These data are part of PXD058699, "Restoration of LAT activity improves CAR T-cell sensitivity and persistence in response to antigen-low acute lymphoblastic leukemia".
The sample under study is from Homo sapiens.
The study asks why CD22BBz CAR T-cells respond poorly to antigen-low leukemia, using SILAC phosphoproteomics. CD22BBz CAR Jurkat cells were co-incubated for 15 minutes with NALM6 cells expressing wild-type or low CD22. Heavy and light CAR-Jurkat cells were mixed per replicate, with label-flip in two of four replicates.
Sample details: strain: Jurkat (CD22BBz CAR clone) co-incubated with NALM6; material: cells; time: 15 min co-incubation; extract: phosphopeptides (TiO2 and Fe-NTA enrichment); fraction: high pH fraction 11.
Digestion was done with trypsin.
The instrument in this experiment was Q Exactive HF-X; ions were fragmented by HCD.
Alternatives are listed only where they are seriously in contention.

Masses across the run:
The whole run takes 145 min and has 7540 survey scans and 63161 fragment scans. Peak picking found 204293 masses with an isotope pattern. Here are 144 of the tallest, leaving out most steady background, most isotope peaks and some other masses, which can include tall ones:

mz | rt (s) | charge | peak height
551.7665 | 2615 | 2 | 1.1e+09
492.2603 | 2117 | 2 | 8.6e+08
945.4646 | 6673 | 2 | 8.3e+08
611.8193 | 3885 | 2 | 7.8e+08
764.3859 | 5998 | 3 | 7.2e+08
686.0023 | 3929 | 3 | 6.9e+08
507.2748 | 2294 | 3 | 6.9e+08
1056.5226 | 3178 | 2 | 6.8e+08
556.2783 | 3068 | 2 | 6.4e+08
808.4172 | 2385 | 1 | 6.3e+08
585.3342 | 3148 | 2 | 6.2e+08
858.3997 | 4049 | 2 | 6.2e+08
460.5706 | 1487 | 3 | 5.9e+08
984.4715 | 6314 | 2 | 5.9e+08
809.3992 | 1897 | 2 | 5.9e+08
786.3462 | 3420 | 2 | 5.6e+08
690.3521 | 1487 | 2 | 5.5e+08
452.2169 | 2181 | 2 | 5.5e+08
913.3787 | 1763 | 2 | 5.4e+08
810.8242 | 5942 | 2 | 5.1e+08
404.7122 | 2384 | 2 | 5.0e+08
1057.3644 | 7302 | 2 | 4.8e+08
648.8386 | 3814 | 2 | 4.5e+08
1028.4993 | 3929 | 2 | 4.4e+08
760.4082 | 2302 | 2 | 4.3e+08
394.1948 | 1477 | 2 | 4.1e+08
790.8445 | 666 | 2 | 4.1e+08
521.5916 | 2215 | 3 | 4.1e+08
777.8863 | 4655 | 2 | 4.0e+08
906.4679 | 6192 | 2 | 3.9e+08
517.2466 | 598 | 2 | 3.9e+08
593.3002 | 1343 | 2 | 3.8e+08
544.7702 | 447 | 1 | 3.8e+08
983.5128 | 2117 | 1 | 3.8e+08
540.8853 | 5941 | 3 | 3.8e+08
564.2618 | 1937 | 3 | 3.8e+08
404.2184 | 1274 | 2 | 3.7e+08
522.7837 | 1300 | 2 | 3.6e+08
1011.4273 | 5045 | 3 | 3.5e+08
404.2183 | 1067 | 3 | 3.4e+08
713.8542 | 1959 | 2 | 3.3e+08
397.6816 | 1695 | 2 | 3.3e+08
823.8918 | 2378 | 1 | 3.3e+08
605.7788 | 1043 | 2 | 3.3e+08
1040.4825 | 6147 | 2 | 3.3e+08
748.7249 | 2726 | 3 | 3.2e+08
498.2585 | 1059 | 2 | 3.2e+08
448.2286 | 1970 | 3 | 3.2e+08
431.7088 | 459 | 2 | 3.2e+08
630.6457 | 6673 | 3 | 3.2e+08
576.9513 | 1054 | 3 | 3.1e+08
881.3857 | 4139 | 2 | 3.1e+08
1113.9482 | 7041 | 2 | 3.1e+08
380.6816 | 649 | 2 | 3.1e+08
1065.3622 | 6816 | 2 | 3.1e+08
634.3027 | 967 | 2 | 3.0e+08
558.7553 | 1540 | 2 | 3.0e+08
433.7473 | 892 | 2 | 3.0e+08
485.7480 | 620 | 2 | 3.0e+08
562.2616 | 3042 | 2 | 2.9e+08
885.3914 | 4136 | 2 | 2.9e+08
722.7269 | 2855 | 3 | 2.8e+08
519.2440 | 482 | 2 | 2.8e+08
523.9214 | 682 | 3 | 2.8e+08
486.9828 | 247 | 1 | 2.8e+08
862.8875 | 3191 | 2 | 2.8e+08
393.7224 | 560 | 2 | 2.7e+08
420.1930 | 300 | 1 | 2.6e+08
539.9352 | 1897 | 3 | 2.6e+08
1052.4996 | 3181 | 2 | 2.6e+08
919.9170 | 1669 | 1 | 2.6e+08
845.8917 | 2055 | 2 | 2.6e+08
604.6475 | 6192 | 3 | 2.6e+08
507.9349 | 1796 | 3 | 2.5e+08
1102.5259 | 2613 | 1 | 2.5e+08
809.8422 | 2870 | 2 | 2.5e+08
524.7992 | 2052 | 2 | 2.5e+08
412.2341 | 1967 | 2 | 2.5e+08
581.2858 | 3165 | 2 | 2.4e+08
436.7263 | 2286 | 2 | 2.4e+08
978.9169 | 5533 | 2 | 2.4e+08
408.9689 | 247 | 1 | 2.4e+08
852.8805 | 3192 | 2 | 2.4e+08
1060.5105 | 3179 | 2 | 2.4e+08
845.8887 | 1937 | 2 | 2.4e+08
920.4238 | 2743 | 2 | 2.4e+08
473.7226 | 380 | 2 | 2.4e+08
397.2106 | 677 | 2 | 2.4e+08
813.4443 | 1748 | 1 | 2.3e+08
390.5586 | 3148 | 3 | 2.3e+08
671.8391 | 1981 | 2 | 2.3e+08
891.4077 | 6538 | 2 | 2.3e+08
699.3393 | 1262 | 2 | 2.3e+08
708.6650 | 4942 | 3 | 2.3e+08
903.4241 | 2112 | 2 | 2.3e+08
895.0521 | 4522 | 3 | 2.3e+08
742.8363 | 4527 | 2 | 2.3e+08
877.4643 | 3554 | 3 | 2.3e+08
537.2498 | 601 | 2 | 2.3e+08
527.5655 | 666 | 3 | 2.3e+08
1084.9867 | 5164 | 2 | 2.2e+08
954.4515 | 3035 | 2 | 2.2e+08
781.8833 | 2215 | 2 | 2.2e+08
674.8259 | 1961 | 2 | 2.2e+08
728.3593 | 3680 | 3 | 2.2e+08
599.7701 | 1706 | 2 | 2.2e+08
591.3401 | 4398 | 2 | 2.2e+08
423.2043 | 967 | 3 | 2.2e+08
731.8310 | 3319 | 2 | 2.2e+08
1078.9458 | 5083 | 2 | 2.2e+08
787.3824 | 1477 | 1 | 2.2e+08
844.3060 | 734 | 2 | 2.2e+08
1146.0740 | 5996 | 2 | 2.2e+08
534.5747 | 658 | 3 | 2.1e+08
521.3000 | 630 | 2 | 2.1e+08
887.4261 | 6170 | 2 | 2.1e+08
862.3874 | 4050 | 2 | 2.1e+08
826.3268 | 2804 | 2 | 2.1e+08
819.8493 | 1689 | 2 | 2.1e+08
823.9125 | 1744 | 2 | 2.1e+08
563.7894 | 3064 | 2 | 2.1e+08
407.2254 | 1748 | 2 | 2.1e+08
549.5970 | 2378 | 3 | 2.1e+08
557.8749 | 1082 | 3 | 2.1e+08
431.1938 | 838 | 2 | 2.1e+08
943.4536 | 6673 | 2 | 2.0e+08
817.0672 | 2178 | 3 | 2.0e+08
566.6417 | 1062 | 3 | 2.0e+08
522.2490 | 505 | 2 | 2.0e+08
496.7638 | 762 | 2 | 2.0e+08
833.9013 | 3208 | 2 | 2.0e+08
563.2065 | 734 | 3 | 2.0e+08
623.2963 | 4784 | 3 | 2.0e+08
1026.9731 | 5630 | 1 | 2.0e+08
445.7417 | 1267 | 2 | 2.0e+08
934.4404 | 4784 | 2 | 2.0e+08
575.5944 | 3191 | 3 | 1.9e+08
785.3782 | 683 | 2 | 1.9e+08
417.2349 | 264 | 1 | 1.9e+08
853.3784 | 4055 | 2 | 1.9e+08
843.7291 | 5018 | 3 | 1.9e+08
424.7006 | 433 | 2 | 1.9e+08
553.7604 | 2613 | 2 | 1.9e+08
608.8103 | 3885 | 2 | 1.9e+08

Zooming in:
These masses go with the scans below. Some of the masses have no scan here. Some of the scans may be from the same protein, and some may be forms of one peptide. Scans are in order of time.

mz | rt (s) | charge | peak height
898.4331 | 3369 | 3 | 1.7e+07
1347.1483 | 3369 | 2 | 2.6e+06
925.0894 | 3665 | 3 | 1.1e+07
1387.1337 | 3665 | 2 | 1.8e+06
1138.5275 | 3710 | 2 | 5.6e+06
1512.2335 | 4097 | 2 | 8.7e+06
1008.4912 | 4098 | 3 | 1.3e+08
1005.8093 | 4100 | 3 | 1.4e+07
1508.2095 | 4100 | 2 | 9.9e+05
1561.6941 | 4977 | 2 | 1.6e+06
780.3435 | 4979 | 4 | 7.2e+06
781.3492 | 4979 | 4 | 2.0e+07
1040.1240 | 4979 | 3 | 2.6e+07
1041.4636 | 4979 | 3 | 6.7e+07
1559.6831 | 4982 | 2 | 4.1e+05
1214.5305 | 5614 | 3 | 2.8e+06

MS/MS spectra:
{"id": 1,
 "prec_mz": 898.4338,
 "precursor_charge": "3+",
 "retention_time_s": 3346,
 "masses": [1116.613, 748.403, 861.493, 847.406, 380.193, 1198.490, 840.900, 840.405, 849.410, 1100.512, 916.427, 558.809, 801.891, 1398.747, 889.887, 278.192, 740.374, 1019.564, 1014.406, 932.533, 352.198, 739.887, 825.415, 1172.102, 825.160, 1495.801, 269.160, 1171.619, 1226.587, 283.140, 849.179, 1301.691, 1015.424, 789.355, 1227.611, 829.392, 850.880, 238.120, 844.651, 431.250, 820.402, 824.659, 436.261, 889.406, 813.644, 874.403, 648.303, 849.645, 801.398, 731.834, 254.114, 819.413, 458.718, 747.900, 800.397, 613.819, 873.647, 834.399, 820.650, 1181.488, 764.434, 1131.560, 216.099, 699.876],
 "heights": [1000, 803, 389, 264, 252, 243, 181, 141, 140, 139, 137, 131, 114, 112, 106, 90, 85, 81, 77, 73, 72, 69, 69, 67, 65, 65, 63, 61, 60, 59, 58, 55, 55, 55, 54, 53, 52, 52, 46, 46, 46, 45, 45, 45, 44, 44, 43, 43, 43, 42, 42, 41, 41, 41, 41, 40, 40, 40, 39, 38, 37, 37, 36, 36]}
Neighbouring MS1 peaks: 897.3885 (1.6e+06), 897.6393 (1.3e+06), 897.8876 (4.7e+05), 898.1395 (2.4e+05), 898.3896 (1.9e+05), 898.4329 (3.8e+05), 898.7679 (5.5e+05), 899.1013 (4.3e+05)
Fragment assignments: [(278.19, "y2"), (436.26, "y4"), (764.43, "y7"), (861.49, "y8"), (431.25, "y8++"), (932.53, "y9"), (1019.56, "y10"), (1116.61, "y11"), (558.81, "y11++"), (1301.69, "y13"), (1398.75, "y14"), (699.88, "y14++"), (1495.80, "y15"), (748.40, "y15++"), (1171.62, "y23++"), (1198.49, "b11"), (739.89, "y15-NH3++"), (254.11, "b3-H3PO4"), (1100.51, "b11-H3PO4"), (216.10, "internal SQ"), (283.14, "internal GQP"), (380.19, "internal GQPP")]
Interpretation: S[Phospho]PSPPTQHTGQPPGQPSAPSQLSAPR[Label:13C(6)] [0.60]; SPS[Phospho]PPTQHTGQPPGQPSAPSQLSAPR[Label:13C(6)] [0.25]
Too few site-determining ions to place the modification firmly.

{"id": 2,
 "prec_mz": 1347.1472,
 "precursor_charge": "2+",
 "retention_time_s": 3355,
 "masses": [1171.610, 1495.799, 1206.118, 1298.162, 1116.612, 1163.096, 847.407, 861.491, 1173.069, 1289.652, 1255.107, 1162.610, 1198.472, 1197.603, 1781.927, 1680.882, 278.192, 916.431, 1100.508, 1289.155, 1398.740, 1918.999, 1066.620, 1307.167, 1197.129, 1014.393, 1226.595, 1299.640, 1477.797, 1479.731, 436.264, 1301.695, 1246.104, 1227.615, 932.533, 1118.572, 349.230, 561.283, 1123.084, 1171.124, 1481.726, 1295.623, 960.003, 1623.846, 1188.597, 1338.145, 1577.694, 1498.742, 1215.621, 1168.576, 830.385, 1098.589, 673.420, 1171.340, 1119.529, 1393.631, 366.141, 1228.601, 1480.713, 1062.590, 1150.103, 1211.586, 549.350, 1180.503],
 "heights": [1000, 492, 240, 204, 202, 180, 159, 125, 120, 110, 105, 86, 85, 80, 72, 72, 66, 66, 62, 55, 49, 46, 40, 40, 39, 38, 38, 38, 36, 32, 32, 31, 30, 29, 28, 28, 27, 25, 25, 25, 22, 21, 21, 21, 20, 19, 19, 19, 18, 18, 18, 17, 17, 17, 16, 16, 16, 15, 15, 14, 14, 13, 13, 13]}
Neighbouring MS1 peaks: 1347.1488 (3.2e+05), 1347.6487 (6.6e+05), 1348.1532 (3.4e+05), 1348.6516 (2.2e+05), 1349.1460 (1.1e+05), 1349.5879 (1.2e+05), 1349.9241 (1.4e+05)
Fragment assignments: [(278.19, "y2"), (349.23, "y3"), (436.26, "y4"), (549.35, "y5"), (861.49, "y8"), (932.53, "y9"), (1116.61, "y11"), (1301.70, "y13"), (1398.74, "y14"), (1495.80, "y15"), (1623.85, "y16"), (1680.88, "y17"), (1781.93, "y18"), (1919.00, "y19"), (960.00, "y19++"), (1123.08, "y22++"), (1171.61, "y23++"), (1255.11, "y24++"), (1198.47, "b11"), (1577.69, "b15"), (1098.59, "y11-H2O"), (1477.80, "y15-H2O"), (1162.61, "y23-H2O++"), (1163.10, "y23-NH3++"), (1206.12, "y24-H3PO4++"), (1246.10, "y24-H2O++"), (1100.51, "b11-H3PO4"), (916.43, "b19-H3PO4++"), (1298.16, "parent-H3PO4++"), (1338.15, "parent-H2O++"), (561.28, "internal PPTQH")]
Interpretation: SPS[Phospho]PPTQHTGQPPGQPSAPSQLSAPR[Label:13C(6)] [0.80]; S[Phospho]PSPPTQHTGQPPGQPSAPSQLSAPR[Label:13C(6)] [0.15]
Too few site-determining ions to place the modification firmly.

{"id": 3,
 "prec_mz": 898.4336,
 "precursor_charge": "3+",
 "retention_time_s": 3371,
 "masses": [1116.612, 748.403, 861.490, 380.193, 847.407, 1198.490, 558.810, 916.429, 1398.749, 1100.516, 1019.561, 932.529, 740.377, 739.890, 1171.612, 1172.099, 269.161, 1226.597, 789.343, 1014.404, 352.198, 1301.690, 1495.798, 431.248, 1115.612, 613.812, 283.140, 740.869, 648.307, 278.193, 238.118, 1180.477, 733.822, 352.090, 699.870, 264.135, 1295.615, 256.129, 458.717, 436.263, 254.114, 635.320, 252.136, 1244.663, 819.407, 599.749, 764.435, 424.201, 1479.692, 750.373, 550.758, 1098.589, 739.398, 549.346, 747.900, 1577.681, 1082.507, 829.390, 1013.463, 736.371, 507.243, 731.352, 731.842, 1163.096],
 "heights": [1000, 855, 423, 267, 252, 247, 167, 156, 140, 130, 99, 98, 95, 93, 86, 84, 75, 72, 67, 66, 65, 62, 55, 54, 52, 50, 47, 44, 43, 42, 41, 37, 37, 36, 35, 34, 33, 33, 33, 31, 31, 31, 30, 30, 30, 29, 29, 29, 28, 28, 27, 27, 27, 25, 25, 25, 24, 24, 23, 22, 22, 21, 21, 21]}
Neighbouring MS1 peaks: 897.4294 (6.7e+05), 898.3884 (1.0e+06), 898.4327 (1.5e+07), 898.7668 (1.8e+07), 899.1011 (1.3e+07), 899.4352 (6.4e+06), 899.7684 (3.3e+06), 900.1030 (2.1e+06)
Fragment assignments: [(278.19, "y2"), (436.26, "y4"), (549.35, "y5"), (764.44, "y7"), (861.49, "y8"), (431.25, "y8++"), (932.53, "y9"), (1019.56, "y10"), (1116.61, "y11"), (558.81, "y11++"), (1244.66, "y12"), (1301.69, "y13"), (1398.75, "y14"), (699.87, "y14++"), (1495.80, "y15"), (748.40, "y15++"), (1171.61, "y23++"), (352.09, "b3"), (1198.49, "b11"), (599.75, "b11++"), (1577.68, "b15"), (789.34, "b15++"), (1098.59, "y11-H2O"), (739.40, "y15-H2O++"), (739.89, "y15-NH3++"), (1163.10, "y23-NH3++"), (254.11, "b3-H3PO4"), (1100.52, "b11-H3PO4"), (1180.48, "b11-H2O"), (550.76, "b11-H3PO4++"), (1479.69, "b15-H3PO4"), (916.43, "b19-H3PO4++"), (238.12, "internal PSA-H2O"), (252.14, "internal PPG"), (256.13, "internal PSA"), (283.14, "internal GQP"), (380.19, "internal GQPP")]
Interpretation: S[Phospho]PSPPTQHTGQPPGQPSAPSQLSAPR[Label:13C(6)] [0.75]; SPS[Phospho]PPTQHTGQPPGQPSAPSQLSAPR[Label:13C(6)] [0.25]
Too few site-determining ions to place the modification firmly.

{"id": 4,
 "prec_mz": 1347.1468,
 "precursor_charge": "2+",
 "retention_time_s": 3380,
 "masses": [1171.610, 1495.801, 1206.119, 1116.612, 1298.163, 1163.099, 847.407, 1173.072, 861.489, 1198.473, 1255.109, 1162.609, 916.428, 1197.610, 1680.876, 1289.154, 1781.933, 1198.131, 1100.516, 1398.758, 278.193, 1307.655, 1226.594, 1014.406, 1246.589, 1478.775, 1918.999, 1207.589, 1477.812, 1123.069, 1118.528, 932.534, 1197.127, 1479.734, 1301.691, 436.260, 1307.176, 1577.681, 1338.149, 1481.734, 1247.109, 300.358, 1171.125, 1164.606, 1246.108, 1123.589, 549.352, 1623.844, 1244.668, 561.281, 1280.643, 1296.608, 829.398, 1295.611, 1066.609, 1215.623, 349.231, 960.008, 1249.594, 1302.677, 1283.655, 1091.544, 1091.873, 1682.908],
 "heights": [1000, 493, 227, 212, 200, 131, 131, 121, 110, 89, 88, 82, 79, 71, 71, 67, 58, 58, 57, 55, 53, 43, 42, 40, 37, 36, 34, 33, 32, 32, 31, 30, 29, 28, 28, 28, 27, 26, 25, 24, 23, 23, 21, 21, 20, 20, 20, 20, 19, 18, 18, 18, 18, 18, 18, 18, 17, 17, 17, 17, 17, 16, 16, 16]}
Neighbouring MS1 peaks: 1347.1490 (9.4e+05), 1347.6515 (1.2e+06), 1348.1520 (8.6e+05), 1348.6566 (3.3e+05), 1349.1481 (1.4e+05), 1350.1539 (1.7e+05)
Fragment assignments: [(278.19, "y2"), (349.23, "y3"), (436.26, "y4"), (549.35, "y5"), (861.49, "y8"), (932.53, "y9"), (1116.61, "y11"), (1244.67, "y12"), (1301.69, "y13"), (1398.76, "y14"), (1495.80, "y15"), (1623.84, "y16"), (1680.88, "y17"), (1781.93, "y18"), (1919.00, "y19"), (960.01, "y19++"), (1123.07, "y22++"), (1171.61, "y23++"), (1255.11, "y24++"), (1198.47, "b11"), (1577.68, "b15"), (1283.66, "y13-H2O"), (1477.81, "y15-H2O"), (1478.78, "y15-NH3"), (1162.61, "y23-H2O++"), (1163.10, "y23-NH3++"), (1206.12, "y24-H3PO4++"), (1246.11, "y24-H2O++"), (1246.59, "y24-NH3++"), (1100.52, "b11-H3PO4"), (916.43, "b19-H3PO4++"), (1298.16, "parent-H3PO4++"), (1338.15, "parent-H2O++"), (561.28, "internal PPTQH")]
Interpretation: SPS[Phospho]PPTQHTGQPPGQPSAPSQLSAPR[Label:13C(6)] [0.75]; S[Phospho]PSPPTQHTGQPPGQPSAPSQLSAPR[Label:13C(6)] [0.25]
Too few site-determining ions to place the modification firmly.

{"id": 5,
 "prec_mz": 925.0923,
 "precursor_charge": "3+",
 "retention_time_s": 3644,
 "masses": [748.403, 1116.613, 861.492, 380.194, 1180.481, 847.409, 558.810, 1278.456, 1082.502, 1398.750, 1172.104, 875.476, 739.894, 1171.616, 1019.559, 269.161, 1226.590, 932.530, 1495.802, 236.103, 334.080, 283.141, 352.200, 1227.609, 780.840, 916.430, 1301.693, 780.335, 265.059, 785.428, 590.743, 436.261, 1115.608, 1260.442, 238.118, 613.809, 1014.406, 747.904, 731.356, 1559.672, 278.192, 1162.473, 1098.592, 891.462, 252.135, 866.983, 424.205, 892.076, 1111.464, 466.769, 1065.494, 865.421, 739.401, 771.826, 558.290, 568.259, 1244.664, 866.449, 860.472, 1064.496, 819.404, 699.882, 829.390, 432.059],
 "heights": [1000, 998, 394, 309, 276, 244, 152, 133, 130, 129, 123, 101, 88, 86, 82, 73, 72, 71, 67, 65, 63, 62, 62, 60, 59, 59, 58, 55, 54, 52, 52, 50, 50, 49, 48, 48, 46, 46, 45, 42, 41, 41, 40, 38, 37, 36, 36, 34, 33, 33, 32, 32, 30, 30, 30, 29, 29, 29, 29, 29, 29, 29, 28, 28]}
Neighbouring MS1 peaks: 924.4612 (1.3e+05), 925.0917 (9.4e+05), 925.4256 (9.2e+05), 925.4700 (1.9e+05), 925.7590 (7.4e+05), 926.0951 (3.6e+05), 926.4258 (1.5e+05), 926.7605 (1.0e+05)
Fragment assignments: [(278.19, "y2"), (436.26, "y4"), (861.49, "y8"), (932.53, "y9"), (466.77, "y9++"), (1019.56, "y10"), (1116.61, "y11"), (558.81, "y11++"), (1244.66, "y12"), (1301.69, "y13"), (1398.75, "y14"), (699.88, "y14++"), (1495.80, "y15"), (748.40, "y15++"), (891.46, "y18++"), (1171.62, "y23++"), (265.06, "b2"), (432.06, "b3"), (1278.46, "b11"), (1098.59, "y11-H2O"), (739.40, "y15-H2O++"), (739.89, "y15-NH3++"), (334.08, "b3-H3PO4"), (1180.48, "b11-H3PO4"), (1260.44, "b11-H2O"), (590.74, "b11-H3PO4++"), (1559.67, "b15-H3PO4"), (780.34, "b15-H3PO4++"), (252.14, "internal PPG"), (283.14, "internal GQP"), (380.19, "internal GQPP"), (780.84, "b15-H3PO4++ isotope")]
Interpretation: S[Phospho]PS[Phospho]PPTQHTGQPPGQPSAPSQLSAPR[Label:13C(6)] [0.98]

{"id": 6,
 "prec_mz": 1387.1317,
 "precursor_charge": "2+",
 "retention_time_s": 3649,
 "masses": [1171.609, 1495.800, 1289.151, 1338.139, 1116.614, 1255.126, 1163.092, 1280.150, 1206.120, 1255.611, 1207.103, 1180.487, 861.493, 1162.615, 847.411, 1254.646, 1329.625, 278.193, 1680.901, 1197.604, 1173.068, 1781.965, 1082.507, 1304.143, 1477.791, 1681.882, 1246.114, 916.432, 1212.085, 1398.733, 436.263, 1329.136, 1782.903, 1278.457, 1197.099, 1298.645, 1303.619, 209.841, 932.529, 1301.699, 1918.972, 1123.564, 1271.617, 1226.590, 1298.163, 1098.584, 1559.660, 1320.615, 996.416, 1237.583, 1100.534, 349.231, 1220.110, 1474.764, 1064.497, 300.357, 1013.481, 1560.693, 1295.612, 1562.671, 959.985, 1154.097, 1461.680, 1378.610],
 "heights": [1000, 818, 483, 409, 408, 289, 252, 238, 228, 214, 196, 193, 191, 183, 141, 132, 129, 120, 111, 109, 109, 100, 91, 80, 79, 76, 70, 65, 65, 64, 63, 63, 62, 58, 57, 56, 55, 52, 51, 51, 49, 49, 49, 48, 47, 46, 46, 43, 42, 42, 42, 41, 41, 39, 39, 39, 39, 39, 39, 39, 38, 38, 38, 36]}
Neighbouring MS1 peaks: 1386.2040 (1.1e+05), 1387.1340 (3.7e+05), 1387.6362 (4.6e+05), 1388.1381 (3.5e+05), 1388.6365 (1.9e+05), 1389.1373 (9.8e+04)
Same neutral mass as scan 5, in a different charge state and at about the same time. Shared peaks include scan 5's y4, y8, y9, y11, y13, y14, y15 and y23++.
Fragment assignments: [(278.19, "y2"), (349.23, "y3"), (436.26, "y4"), (861.49, "y8"), (932.53, "y9"), (1116.61, "y11"), (1301.70, "y13"), (1398.73, "y14"), (1495.80, "y15"), (1680.90, "y17"), (1918.97, "y19"), (959.99, "y19++"), (1171.61, "y23++"), (1303.62, "y25++"), (1278.46, "b11"), (1477.79, "y15-H2O"), (1162.62, "y23-H2O++"), (1163.09, "y23-NH3++"), (1206.12, "y24-H3PO4++"), (1246.11, "y24-H2O++"), (1254.65, "y25-H3PO4++"), (1180.49, "b11-H3PO4"), (1559.66, "b15-H3PO4"), (996.42, "b19-H2O++"), (1338.14, "parent-H3PO4++"), (1378.61, "parent-NH3++")]
Interpretation: S[Phospho]PS[Phospho]PPTQHTGQPPGQPSAPSQLSAPR[Label:13C(6)] [0.95]

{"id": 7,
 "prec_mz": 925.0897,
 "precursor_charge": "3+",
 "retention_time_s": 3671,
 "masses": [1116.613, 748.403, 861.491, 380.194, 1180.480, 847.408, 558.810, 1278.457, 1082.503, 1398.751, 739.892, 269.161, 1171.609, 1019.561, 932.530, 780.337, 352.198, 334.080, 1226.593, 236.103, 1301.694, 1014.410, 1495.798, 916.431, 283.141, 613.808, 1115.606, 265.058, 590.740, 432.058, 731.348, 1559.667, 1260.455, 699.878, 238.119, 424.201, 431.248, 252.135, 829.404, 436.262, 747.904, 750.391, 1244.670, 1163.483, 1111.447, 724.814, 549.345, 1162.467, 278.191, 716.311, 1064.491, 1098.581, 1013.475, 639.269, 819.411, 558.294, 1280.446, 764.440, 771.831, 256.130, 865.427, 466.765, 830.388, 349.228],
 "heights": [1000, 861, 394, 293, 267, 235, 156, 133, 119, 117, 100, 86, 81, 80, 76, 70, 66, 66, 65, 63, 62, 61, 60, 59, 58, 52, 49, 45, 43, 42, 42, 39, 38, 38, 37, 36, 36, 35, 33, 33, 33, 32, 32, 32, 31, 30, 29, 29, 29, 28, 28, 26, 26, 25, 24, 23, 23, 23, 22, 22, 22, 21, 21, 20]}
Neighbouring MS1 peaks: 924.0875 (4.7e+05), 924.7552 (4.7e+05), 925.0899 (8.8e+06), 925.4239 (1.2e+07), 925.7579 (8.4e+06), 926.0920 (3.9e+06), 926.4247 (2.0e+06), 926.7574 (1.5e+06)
Same neutral mass as scan 6, at another charge and at about the same time. Recurring here: scan 6's y4, y8, y9, y11, y13, y14, y15 and y23++.
Fragment assignments: [(278.19, "y2"), (349.23, "y3"), (436.26, "y4"), (549.35, "y5"), (764.44, "y7"), (861.49, "y8"), (431.25, "y8++"), (932.53, "y9"), (466.77, "y9++"), (1019.56, "y10"), (1116.61, "y11"), (558.81, "y11++"), (1244.67, "y12"), (1301.69, "y13"), (1398.75, "y14"), (699.88, "y14++"), (1495.80, "y15"), (748.40, "y15++"), (1171.61, "y23++"), (265.06, "b2"), (432.06, "b3"), (1278.46, "b11"), (739.89, "y15-NH3++"), (334.08, "b3-H3PO4"), (1180.48, "b11-H3PO4"), (1260.46, "b11-H2O"), (590.74, "b11-H3PO4++"), (639.27, "b12-H3PO4++"), (716.31, "b14-H3PO4++"), (1559.67, "b15-H3PO4"), (780.34, "b15-H3PO4++"), (238.12, "internal PSA-H2O"), (252.14, "internal PPG"), (256.13, "internal PSA"), (283.14, "internal GQP"), (380.19, "internal GQPP")]
Interpretation: S[Phospho]PS[Phospho]PPTQHTGQPPGQPSAPSQLSAPR[Label:13C(6)] [0.99]

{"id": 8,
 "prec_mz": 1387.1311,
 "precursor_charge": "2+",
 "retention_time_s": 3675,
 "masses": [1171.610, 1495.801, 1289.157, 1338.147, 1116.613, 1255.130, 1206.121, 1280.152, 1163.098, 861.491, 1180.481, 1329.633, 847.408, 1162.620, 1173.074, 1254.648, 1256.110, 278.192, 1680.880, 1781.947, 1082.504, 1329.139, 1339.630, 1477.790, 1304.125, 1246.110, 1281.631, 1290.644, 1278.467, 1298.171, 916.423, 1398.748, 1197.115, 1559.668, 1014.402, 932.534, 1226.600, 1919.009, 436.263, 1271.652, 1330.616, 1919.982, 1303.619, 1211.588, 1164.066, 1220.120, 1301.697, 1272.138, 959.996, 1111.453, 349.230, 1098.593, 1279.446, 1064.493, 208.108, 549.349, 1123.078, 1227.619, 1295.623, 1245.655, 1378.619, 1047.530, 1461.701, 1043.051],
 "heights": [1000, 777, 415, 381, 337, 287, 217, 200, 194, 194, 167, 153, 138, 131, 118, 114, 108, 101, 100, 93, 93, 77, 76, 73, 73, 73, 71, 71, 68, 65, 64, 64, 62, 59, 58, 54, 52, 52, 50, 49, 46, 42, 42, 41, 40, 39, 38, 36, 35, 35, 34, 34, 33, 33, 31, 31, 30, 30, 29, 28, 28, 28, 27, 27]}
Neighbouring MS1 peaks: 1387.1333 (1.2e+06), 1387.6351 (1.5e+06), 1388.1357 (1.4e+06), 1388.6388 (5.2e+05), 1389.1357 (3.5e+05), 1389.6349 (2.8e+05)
Same neutral mass as scan 7, in a different charge state and at about the same time. Recurring here: scan 7's y5, y8, y9, y11, y13, y14, y15 and y23++.
Fragment assignments: [(278.19, "y2"), (349.23, "y3"), (436.26, "y4"), (549.35, "y5"), (861.49, "y8"), (932.53, "y9"), (1116.61, "y11"), (1301.70, "y13"), (1398.75, "y14"), (1495.80, "y15"), (1680.88, "y17"), (1781.95, "y18"), (1919.01, "y19"), (960.00, "y19++"), (1123.08, "y22++"), (1171.61, "y23++"), (1303.62, "y25++"), (1278.47, "b11"), (1098.59, "y11-H2O"), (1477.79, "y15-H2O"), (1163.10, "y23-NH3++"), (1206.12, "y24-H3PO4++"), (1246.11, "y24-H2O++"), (1254.65, "y25-H3PO4++"), (1180.48, "b11-H3PO4"), (1559.67, "b15-H3PO4"), (1338.15, "parent-H3PO4++"), (1378.62, "parent-NH3++"), (1304.13, "y25++ isotope")]
Interpretation: S[Phospho]PS[Phospho]PPTQHTGQPPGQPSAPSQLSAPR[Label:13C(6)] [0.95]

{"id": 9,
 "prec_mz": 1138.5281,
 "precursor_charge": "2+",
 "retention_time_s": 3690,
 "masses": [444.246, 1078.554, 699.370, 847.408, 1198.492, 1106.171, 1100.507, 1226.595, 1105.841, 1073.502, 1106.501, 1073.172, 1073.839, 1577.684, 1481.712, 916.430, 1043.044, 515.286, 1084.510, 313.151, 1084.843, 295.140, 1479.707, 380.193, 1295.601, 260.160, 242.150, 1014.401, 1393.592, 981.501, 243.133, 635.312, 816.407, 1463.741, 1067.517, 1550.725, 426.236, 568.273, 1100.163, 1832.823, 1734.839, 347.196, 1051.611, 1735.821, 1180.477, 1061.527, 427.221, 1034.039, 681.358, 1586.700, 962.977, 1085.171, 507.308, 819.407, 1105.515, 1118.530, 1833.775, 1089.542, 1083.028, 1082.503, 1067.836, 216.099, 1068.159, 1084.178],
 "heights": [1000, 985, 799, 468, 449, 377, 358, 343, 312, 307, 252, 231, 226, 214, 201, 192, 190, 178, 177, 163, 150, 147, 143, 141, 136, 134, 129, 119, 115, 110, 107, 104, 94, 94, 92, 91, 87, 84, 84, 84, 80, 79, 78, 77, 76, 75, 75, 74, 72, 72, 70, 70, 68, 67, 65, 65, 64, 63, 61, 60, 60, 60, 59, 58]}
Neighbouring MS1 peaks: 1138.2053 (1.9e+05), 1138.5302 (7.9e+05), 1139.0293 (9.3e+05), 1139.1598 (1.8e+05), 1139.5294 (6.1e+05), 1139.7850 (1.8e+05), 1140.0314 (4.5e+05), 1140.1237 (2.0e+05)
Fragment assignments: [(260.16, "y2"), (347.20, "y3"), (444.25, "y4"), (515.29, "y5"), (699.37, "y7"), (981.50, "y10"), (1078.55, "y11"), (962.98, "y19++"), (1198.49, "b11"), (1577.68, "b15"), (1832.82, "b18"), (242.15, "y2-H2O"), (243.13, "y2-NH3"), (426.24, "y4-H2O"), (427.22, "y4-NH3"), (681.36, "y7-H2O"), (1061.53, "y11-NH3"), (1100.51, "b11-H3PO4"), (1180.48, "b11-H2O"), (1479.71, "b15-H3PO4"), (1734.84, "b18-H3PO4"), (916.43, "b19-H3PO4++"), (1089.54, "parent-H3PO4++"), (216.10, "internal SQ"), (295.14, "internal QPS-H2O"), (313.15, "internal QPS"), (380.19, "internal GQPP"), (568.27, "internal PSAPSQ")]
Interpretation: S[Phospho]PSPPTQHTGQPPGQPSAPSQL [0.60]; SPS[Phospho]PPTQHTGQPPGQPSAPSQL [0.25]
Too few site-determining ions to place the modification firmly.

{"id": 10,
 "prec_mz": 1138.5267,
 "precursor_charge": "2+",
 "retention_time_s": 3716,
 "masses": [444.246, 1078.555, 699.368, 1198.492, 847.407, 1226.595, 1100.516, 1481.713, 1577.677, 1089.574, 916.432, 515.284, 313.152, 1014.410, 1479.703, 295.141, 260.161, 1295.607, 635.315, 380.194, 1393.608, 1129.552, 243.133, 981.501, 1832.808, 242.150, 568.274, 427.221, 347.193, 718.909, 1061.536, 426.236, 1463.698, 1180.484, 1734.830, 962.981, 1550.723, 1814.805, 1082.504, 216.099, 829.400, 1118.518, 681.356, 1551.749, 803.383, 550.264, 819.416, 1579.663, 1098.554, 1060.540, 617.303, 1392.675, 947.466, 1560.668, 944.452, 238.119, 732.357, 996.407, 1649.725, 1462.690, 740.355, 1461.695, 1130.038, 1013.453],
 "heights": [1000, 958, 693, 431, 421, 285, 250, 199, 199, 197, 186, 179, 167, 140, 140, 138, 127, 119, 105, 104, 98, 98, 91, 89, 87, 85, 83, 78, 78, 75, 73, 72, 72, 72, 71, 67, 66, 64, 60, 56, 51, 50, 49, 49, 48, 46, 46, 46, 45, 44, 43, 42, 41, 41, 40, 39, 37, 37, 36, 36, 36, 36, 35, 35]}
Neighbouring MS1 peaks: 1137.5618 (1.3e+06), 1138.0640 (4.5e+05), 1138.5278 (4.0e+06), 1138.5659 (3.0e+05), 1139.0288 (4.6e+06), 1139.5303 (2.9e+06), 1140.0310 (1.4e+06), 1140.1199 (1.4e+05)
Fragment assignments: [(260.16, "y2"), (347.19, "y3"), (444.25, "y4"), (515.28, "y5"), (699.37, "y7"), (981.50, "y10"), (1078.56, "y11"), (962.98, "y19++"), (1198.49, "b11"), (1577.68, "b15"), (1832.81, "b18"), (242.15, "y2-H2O"), (243.13, "y2-NH3"), (426.24, "y4-H2O"), (427.22, "y4-NH3"), (681.36, "y7-H2O"), (1060.54, "y11-H2O"), (1061.54, "y11-NH3"), (1100.52, "b11-H3PO4"), (1180.48, "b11-H2O"), (1479.70, "b15-H3PO4"), (740.36, "b15-H3PO4++"), (1734.83, "b18-H3PO4"), (1814.81, "b18-H2O"), (216.10, "internal SQ"), (295.14, "internal QPS-H2O"), (313.15, "internal QPS"), (380.19, "internal GQPP"), (568.27, "internal PSAPSQ")]
Interpretation: S[Phospho]PSPPTQHTGQPPGQPSAPSQL [0.55]; SPS[Phospho]PPTQHTGQPPGQPSAPSQL [0.30]
Too few site-determining ions to place the modification firmly.

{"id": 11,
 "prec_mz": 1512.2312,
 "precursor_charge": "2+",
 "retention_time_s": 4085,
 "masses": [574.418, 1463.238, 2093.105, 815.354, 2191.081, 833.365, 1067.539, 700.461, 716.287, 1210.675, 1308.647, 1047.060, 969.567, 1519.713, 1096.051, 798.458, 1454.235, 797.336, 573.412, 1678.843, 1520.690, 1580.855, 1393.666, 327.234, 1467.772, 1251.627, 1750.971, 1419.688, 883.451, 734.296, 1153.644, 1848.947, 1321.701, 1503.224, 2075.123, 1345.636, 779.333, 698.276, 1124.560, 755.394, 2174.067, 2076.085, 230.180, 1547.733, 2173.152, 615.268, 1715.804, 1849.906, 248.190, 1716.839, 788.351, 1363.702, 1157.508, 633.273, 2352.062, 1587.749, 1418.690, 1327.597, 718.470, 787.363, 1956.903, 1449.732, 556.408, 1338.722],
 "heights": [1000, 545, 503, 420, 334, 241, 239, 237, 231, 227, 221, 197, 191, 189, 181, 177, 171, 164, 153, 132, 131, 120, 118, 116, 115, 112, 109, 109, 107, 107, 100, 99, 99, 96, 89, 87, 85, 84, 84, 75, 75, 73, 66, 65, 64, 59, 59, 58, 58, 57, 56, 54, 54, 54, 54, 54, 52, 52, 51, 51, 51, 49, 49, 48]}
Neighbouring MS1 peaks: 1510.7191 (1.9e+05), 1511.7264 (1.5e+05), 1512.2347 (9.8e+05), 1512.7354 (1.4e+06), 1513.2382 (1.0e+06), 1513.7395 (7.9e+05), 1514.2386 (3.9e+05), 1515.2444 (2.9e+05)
Fragment assignments: [(248.19, "y2"), (574.42, "y5"), (1067.54, "y10"), (1251.63, "y12"), (1308.65, "y13"), (1678.84, "y16"), (1848.95, "y18"), (2191.08, "y22"), (1096.05, "y22++"), (734.30, "b9"), (833.37, "b10"), (1345.64, "b16"), (1587.75, "b18"), (1715.80, "b19"), (1956.90, "b22"), (230.18, "y2-H2O"), (700.46, "y7-H3PO4"), (969.57, "y10-H3PO4"), (1153.64, "y12-H3PO4"), (1210.68, "y13-H3PO4"), (1338.72, "y14-H3PO4"), (1418.69, "y14-H2O"), (1419.69, "y14-NH3"), (1467.77, "y15-H3PO4"), (1547.73, "y15-H2O"), (1580.86, "y16-H3PO4"), (1750.97, "y18-H3PO4"), (2093.11, "y22-H3PO4"), (2174.07, "y22-NH3"), (1047.06, "y22-H3PO4++"), (716.29, "b9-H2O"), (815.35, "b10-H2O"), (1157.51, "b14-H2O"), (1327.60, "b16-H2O"), (2352.06, "b27-H3PO4"), (1463.24, "parent-H3PO4++"), (1503.22, "parent-H2O++"), (327.23, "internal PPK[Label:2H(4)]")]
Interpretation: AESSSGGGTVPSSAGILEQGPSPGDGS[Phospho]PPK[Label:2H(4)]PK[Label:2H(4)] [0.90]

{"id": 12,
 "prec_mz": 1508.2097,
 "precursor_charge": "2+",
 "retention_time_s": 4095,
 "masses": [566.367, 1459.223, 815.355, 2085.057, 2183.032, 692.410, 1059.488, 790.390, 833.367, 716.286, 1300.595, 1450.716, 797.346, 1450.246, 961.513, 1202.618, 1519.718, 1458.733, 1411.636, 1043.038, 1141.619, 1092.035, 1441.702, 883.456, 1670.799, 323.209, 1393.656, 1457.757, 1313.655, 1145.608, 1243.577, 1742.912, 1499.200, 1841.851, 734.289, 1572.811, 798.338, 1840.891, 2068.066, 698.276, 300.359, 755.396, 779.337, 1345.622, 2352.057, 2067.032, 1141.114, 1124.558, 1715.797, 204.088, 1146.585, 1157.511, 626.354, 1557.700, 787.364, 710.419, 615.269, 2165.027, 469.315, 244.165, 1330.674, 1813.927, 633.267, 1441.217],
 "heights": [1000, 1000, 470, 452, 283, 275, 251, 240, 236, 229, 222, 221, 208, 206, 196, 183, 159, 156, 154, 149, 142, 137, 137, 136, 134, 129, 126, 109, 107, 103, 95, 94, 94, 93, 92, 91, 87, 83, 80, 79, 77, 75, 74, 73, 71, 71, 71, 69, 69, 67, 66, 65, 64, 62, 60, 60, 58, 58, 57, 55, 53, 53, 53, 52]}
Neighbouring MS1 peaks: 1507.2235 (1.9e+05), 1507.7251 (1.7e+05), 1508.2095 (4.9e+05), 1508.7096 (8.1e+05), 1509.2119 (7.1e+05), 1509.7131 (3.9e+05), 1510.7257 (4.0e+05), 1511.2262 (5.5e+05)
Relative to scan 11, this peptide measures about 8.04 Da lighter. The peaks in common include that scan's b9, b10, b16 and b19. Moved by the same mass: that scan's y5 to 566.37, y10 to 1059.49, y12 to 1243.58, y13 to 1300.60, y16 to 1670.80.
Fragment assignments: [(244.17, "y2"), (469.32, "y4"), (566.37, "y5"), (790.39, "y7"), (1059.49, "y10"), (1243.58, "y12"), (1300.60, "y13"), (1557.70, "y15"), (1670.80, "y16"), (1840.89, "y18"), (2183.03, "y22"), (1092.04, "y22++"), (734.29, "b9"), (833.37, "b10"), (1345.62, "b16"), (1458.73, "b17"), (1715.80, "b19"), (692.41, "y7-H3PO4"), (961.51, "y10-H3PO4"), (1145.61, "y12-H3PO4"), (1202.62, "y13-H3PO4"), (1330.67, "y14-H3PO4"), (1411.64, "y14-NH3"), (1572.81, "y16-H3PO4"), (1742.91, "y18-H3PO4"), (1813.93, "y19-H3PO4"), (2085.06, "y22-H3PO4"), (2165.03, "y22-H2O"), (1043.04, "y22-H3PO4++"), (716.29, "b9-H2O"), (815.36, "b10-H2O"), (1157.51, "b14-H2O"), (2352.06, "b27-H3PO4"), (1459.22, "parent-H3PO4++"), (1499.20, "parent-H2O++"), (323.21, "internal PPK")]
Interpretation: AESSSGGGTVPSSAGILEQGPSPGDGS[Phospho]PPKPK [0.90]

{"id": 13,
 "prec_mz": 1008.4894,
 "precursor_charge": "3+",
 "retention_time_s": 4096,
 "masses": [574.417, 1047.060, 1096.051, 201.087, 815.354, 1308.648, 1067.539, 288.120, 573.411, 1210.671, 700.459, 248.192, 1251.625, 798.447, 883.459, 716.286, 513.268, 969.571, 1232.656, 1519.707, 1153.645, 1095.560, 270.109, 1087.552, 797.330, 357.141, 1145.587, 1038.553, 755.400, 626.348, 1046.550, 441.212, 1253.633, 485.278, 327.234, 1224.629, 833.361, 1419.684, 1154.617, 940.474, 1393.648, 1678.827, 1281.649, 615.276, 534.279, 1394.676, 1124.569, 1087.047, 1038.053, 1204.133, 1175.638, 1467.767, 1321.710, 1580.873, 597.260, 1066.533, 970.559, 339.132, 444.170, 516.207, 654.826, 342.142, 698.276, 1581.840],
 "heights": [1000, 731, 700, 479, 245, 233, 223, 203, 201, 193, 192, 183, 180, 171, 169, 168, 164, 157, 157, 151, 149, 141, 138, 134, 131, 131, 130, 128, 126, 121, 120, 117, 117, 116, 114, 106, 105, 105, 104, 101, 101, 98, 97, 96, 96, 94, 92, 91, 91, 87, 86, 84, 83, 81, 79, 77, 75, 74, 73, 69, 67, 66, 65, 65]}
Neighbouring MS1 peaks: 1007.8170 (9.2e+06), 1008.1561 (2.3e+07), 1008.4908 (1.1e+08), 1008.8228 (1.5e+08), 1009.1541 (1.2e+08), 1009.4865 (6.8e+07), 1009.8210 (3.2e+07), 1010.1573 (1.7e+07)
The same neutral mass as scan 11, in a different charge state and at about the same time. The peaks in common include scan 11's b10, y2, y5, y10, y12, y13, y16 and y22++.
Fragment assignments: [(248.19, "y2"), (574.42, "y5"), (798.45, "y7"), (1067.54, "y10"), (534.28, "y10++"), (1251.63, "y12"), (1308.65, "y13"), (654.83, "y13++"), (1678.83, "y16"), (1096.05, "y22++"), (1145.59, "y23++"), (1224.63, "y25++"), (1281.65, "y27++"), (201.09, "b2"), (288.12, "b3"), (833.36, "b10"), (700.46, "y7-H3PO4"), (969.57, "y10-H3PO4"), (1153.65, "y12-H3PO4"), (1210.67, "y13-H3PO4"), (1419.68, "y14-NH3"), (1467.77, "y15-H3PO4"), (1047.06, "y22-H3PO4++"), (1087.05, "y22-H2O++"), (1175.64, "y25-H3PO4++"), (1204.13, "y26-H3PO4++"), (1232.66, "y27-H3PO4++"), (270.11, "b3-H2O"), (357.14, "b4-H2O"), (444.17, "b5-H2O"), (716.29, "b9-H2O"), (815.35, "b10-H2O"), (327.23, "internal PPK[Label:2H(4)]"), (513.27, "internal PSSAGI"), (1087.55, "y22-H2O++ isotope")]
Interpretation: AESSSGGGTVPSSAGILEQGPSPGDGS[Phospho]PPK[Label:2H(4)]PK[Label:2H(4)] [0.90]

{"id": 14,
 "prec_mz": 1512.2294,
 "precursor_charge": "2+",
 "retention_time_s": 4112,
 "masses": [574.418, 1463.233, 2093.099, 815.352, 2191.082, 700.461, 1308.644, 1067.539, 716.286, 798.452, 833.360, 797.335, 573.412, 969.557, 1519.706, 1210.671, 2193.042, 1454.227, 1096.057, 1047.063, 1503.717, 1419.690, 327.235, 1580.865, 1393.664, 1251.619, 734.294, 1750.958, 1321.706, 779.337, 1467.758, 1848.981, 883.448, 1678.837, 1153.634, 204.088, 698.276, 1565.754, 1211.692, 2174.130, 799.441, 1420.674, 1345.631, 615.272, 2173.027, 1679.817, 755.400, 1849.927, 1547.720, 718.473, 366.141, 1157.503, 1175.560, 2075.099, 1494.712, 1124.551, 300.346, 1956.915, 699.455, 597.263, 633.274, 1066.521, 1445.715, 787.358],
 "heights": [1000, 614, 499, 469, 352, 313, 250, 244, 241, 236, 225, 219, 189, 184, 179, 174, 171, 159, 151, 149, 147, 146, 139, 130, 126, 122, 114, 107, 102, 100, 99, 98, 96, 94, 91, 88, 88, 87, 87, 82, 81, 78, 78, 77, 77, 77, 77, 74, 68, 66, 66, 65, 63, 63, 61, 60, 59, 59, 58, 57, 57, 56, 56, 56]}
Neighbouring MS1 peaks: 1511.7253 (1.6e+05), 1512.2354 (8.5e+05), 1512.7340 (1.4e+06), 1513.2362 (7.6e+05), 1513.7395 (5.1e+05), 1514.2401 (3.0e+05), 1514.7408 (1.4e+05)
Same neutral mass as scan 13, in a different charge state and at about the same time. The peaks in common include scan 13's b10, y5, y10, y12, y13, y16 and y22++.
Fragment assignments: [(574.42, "y5"), (1067.54, "y10"), (1251.62, "y12"), (1308.64, "y13"), (1565.75, "y15"), (1678.84, "y16"), (2191.08, "y22"), (1096.06, "y22++"), (734.29, "b9"), (833.36, "b10"), (1345.63, "b16"), (1956.92, "b22"), (700.46, "y7-H3PO4"), (969.56, "y10-H3PO4"), (1153.63, "y12-H3PO4"), (1210.67, "y13-H3PO4"), (1419.69, "y14-NH3"), (1467.76, "y15-H3PO4"), (1547.72, "y15-H2O"), (1580.87, "y16-H3PO4"), (1750.96, "y18-H3PO4"), (2093.10, "y22-H3PO4"), (1047.06, "y22-H3PO4++"), (716.29, "b9-H2O"), (815.35, "b10-H2O"), (1157.50, "b14-H2O"), (1463.23, "parent-H3PO4++"), (1503.72, "parent-NH3++"), (327.24, "internal PPK[Label:2H(4)]")]
Interpretation: AESSSGGGTVPSSAGILEQGPSPGDGS[Phospho]PPK[Label:2H(4)]PK[Label:2H(4)] [0.90]

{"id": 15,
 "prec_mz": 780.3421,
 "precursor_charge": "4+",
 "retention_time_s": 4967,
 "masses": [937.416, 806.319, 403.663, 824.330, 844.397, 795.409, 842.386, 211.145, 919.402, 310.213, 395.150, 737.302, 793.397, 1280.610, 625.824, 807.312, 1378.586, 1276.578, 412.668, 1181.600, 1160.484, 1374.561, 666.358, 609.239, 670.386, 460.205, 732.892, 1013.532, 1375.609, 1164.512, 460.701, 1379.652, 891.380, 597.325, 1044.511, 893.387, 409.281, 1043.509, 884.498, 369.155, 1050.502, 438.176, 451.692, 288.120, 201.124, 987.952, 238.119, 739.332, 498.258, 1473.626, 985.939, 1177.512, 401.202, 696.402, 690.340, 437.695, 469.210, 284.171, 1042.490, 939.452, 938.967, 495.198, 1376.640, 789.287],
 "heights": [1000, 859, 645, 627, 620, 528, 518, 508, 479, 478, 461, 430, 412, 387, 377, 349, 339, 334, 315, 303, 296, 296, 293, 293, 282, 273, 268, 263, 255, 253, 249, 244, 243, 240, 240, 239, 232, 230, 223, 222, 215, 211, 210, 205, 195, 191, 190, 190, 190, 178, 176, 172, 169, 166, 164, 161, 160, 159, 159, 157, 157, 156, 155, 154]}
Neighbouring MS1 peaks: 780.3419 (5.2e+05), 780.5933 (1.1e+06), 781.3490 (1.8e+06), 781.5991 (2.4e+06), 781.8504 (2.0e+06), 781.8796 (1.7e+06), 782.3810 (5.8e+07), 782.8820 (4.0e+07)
Fragment assignments: [(284.17, "y2"), (666.36, "y6"), (795.41, "y7"), (891.38, "y15++"), (438.18, "b4"), (495.20, "b5"), (609.24, "b6"), (737.30, "b7"), (369.16, "b7++"), (824.33, "b8"), (412.67, "b8++"), (937.42, "b9"), (469.21, "b9++"), (1050.50, "b10"), (1374.56, "y12-H3PO4"), (1473.63, "y13-H3PO4"), (842.39, "y15-H3PO4++"), (985.94, "y18-H3PO4++"), (1042.49, "y19-H3PO4++"), (806.32, "b8-H2O"), (807.31, "b8-NH3"), (403.66, "b8-H2O++"), (919.40, "b9-H2O"), (460.21, "b9-H2O++"), (460.70, "b9-NH3++"), (201.12, "internal SL"), (211.15, "internal PI"), (288.12, "internal SAE"), (310.21, "internal PIV"), (401.20, "internal ISAE"), (409.28, "internal PIVV")]
Interpretation: GHNEGNQSLISAEPIVVS[Phospho]S[Phospho]DEEGPVEHK [0.90]

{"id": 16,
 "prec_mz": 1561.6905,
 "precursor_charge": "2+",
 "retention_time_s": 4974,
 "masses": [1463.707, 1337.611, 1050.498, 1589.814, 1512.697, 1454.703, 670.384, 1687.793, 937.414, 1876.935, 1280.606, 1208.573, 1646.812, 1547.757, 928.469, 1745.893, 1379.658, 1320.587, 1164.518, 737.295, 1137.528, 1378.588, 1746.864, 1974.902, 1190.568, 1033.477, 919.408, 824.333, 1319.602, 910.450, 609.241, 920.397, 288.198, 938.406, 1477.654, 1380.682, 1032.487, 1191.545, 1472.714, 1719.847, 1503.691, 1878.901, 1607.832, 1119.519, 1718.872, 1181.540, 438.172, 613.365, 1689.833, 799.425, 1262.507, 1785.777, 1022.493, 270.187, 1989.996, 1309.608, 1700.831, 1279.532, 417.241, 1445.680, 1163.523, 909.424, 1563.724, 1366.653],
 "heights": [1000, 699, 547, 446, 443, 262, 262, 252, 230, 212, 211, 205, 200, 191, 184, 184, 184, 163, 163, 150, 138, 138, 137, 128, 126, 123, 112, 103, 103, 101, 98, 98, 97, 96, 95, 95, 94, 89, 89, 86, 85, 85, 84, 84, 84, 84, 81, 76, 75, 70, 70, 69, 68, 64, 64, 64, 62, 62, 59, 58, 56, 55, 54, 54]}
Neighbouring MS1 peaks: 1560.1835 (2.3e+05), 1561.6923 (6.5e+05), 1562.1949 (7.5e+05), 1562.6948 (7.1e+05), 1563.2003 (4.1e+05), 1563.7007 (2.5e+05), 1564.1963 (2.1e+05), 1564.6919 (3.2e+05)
Relative to scan 15, the neutral mass is about 4.03 Da heavier. Recurring here: that scan's b4, b6, b7, b8, b9 and b10. Moved by the same mass: that scan's y2 to 288.20, y6 to 670.38, y7 to 799.43.
Fragment assignments: [(288.20, "y2"), (417.24, "y3"), (613.37, "y5"), (670.38, "y6"), (799.43, "y7"), (928.47, "y8"), (1785.78, "y15"), (438.17, "b4"), (609.24, "b6"), (737.30, "b7"), (824.33, "b8"), (937.41, "b9"), (1050.50, "b10"), (1137.53, "b11"), (1208.57, "b12"), (1337.61, "b13"), (1547.76, "b15"), (1646.81, "b16"), (1745.89, "b17"), (270.19, "y2-H2O"), (910.45, "y8-H2O"), (1279.53, "y11-H3PO4"), (1378.59, "y12-H3PO4"), (1477.65, "y13-H3PO4"), (1687.79, "y15-H3PO4"), (1974.90, "y18-H3PO4"), (919.41, "b9-H2O"), (920.40, "b9-NH3"), (1032.49, "b10-H2O"), (1033.48, "b10-NH3"), (1119.52, "b11-H2O"), (1190.57, "b12-H2O"), (1191.55, "b12-NH3"), (1319.60, "b13-H2O"), (1320.59, "b13-NH3"), (909.42, "a9"), (1309.61, "a13"), (1512.70, "parent-H3PO4++")]
Interpretation: GHNEGNQSLISAEPIVVS[Phospho]S[Phospho]DEEGPVEHK[Label:2H(4)] [0.99]

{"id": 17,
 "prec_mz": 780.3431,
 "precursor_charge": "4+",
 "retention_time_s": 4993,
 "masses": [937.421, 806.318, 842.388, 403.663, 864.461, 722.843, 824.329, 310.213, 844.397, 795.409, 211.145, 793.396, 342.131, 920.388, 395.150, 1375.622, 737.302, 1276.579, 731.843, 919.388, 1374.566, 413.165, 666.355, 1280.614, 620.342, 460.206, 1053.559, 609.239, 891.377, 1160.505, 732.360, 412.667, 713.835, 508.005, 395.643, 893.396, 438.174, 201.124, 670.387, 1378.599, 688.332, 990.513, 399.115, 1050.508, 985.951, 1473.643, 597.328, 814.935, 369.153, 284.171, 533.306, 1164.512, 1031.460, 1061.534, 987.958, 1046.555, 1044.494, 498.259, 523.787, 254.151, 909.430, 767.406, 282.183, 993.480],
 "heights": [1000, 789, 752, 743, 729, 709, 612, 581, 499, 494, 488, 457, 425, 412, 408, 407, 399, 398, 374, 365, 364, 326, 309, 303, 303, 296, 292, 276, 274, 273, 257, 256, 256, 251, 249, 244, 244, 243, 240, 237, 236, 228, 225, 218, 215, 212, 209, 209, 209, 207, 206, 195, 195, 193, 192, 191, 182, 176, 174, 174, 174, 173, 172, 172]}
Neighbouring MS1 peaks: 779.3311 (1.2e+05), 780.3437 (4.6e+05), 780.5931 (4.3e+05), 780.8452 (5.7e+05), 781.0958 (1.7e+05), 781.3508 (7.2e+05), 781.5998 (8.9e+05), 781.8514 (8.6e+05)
The same precursor as scan 15 and at about the same time. The peaks in common include that scan's b8, b8++, b9, b10, y2, y6, y7 and y15++.
Fragment assignments: [(284.17, "y2"), (666.36, "y6"), (795.41, "y7"), (891.38, "y15++"), (438.17, "b4"), (609.24, "b6"), (737.30, "b7"), (369.15, "b7++"), (824.33, "b8"), (412.67, "b8++"), (937.42, "b9"), (1050.51, "b10"), (1374.57, "y12-H3PO4"), (1473.64, "y13-H3PO4"), (842.39, "y15-H3PO4++"), (985.95, "y18-H3PO4++"), (806.32, "b8-H2O"), (403.66, "b8-H2O++"), (919.39, "b9-H2O"), (920.39, "b9-NH3"), (460.21, "b9-H2O++"), (201.12, "internal SL"), (211.15, "internal PI"), (254.15, "internal GPV"), (310.21, "internal PIV"), (413.17, "internal EEGP")]
Interpretation: GHNEGNQSLISAEPIVVS[Phospho]S[Phospho]DEEGPVEHK [0.90]

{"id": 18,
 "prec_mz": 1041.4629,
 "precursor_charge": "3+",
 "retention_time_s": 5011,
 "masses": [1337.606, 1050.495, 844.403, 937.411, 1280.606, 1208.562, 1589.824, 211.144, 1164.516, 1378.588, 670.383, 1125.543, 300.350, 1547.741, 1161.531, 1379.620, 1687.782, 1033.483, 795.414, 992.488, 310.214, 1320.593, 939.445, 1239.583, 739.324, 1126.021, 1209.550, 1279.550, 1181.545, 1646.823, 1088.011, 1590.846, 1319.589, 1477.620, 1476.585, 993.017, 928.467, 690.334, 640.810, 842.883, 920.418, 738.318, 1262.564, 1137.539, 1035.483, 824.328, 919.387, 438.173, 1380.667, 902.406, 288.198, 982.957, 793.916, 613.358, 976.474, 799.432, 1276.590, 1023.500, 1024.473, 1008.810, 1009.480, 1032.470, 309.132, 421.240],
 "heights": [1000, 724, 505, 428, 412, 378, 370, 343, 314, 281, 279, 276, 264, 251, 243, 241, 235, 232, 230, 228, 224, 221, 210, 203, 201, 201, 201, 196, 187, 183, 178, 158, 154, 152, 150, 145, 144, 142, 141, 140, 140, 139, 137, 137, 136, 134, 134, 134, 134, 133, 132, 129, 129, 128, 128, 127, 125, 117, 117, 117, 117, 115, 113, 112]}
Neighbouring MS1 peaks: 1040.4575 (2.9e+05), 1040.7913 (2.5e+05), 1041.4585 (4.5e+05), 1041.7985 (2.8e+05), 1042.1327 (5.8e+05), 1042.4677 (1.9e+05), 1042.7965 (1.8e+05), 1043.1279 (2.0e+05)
The same neutral mass as scan 16, in a different charge state. Recurring here: scan 16's b13, b15, b16, y2, y5, y6, y7 and y8.
Fragment assignments: [(288.20, "y2"), (613.36, "y5"), (670.38, "y6"), (799.43, "y7"), (928.47, "y8"), (309.13, "b3"), (438.17, "b4"), (824.33, "b8"), (937.41, "b9"), (1050.50, "b10"), (1137.54, "b11"), (1208.56, "b12"), (1337.61, "b13"), (1547.74, "b15"), (1646.82, "b16"), (1378.59, "y12-H3PO4"), (739.32, "y13-H3PO4++"), (1687.78, "y15-H3PO4"), (844.40, "y15-H3PO4++"), (919.39, "b9-H2O"), (1032.47, "b10-H2O"), (1033.48, "b10-NH3"), (1319.59, "b13-H2O"), (1320.59, "b13-NH3"), (1477.62, "b27-H2O++"), (1008.81, "parent-H3PO4+++"), (211.14, "internal PI"), (310.21, "internal PIV")]
Interpretation: GHNEGNQSLISAEPIVVS[Phospho]S[Phospho]DEEGPVEHK[Label:2H(4)] [0.99]

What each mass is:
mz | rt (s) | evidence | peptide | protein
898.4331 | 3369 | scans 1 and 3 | S[Phospho]PSPPTQHTGQPPGQPSAPSQLSAPR[Label:13C(6)] (site uncertain) | ARHGAP17
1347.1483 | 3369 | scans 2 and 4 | SPS[Phospho]PPTQHTGQPPGQPSAPSQLSAPR[Label:13C(6)] (site uncertain) | ARHGAP17
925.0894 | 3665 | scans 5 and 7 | S[Phospho]PS[Phospho]PPTQHTGQPPGQPSAPSQLSAPR[Label:13C(6)] | ARHGAP17
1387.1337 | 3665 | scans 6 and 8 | S[Phospho]PS[Phospho]PPTQHTGQPPGQPSAPSQLSAPR[Label:13C(6)] | ARHGAP17
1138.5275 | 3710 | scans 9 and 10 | S[Phospho]PSPPTQHTGQPPGQPSAPSQL (site uncertain) | ARHGAP17
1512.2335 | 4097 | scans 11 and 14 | AESSSGGGTVPSSAGILEQGPSPGDGS[Phospho]PPK[Label:2H(4)]PK[Label:2H(4)] | ARHGAP17
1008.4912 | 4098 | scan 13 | AESSSGGGTVPSSAGILEQGPSPGDGS[Phospho]PPK[Label:2H(4)]PK[Label:2H(4)] | ARHGAP17
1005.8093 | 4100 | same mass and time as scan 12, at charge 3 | AESSSGGGTVPSSAGILEQGPSPGDGS[Phospho]PPKPK | ARHGAP17
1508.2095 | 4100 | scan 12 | AESSSGGGTVPSSAGILEQGPSPGDGS[Phospho]PPKPK | ARHGAP17
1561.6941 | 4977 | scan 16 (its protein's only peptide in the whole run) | GHNEGNQSLISAEPIVVS[Phospho]S[Phospho]DEEGPVEHK[Label:2H(4)] | SENP7 (rests on one peptide)
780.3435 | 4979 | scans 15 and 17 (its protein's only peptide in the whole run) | GHNEGNQSLISAEPIVVS[Phospho]S[Phospho]DEEGPVEHK | SENP7 (rests on one peptide)
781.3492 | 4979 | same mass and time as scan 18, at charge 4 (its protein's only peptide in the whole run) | GHNEGNQSLISAEPIVVS[Phospho]S[Phospho]DEEGPVEHK[Label:2H(4)] | SENP7 (rests on one peptide)
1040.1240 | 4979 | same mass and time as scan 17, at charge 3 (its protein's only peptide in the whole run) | GHNEGNQSLISAEPIVVS[Phospho]S[Phospho]DEEGPVEHK | SENP7 (rests on one peptide)
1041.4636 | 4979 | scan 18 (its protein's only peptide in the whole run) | GHNEGNQSLISAEPIVVS[Phospho]S[Phospho]DEEGPVEHK[Label:2H(4)] | SENP7 (rests on one peptide)
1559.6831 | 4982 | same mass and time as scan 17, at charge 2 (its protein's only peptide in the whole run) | GHNEGNQSLISAEPIVVS[Phospho]S[Phospho]DEEGPVEHK | SENP7 (rests on one peptide)
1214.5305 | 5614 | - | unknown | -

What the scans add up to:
- Scans 1, 2, 3, 4, 5, 6, 7, 8, 9, 10, 11, 12, 13 and 14: 3 peptides of Rho GTPase-activating protein 17 (ARHGAP17, Q68EM7). These scans cover residues 549-580 and 674-699 of its 881 residues.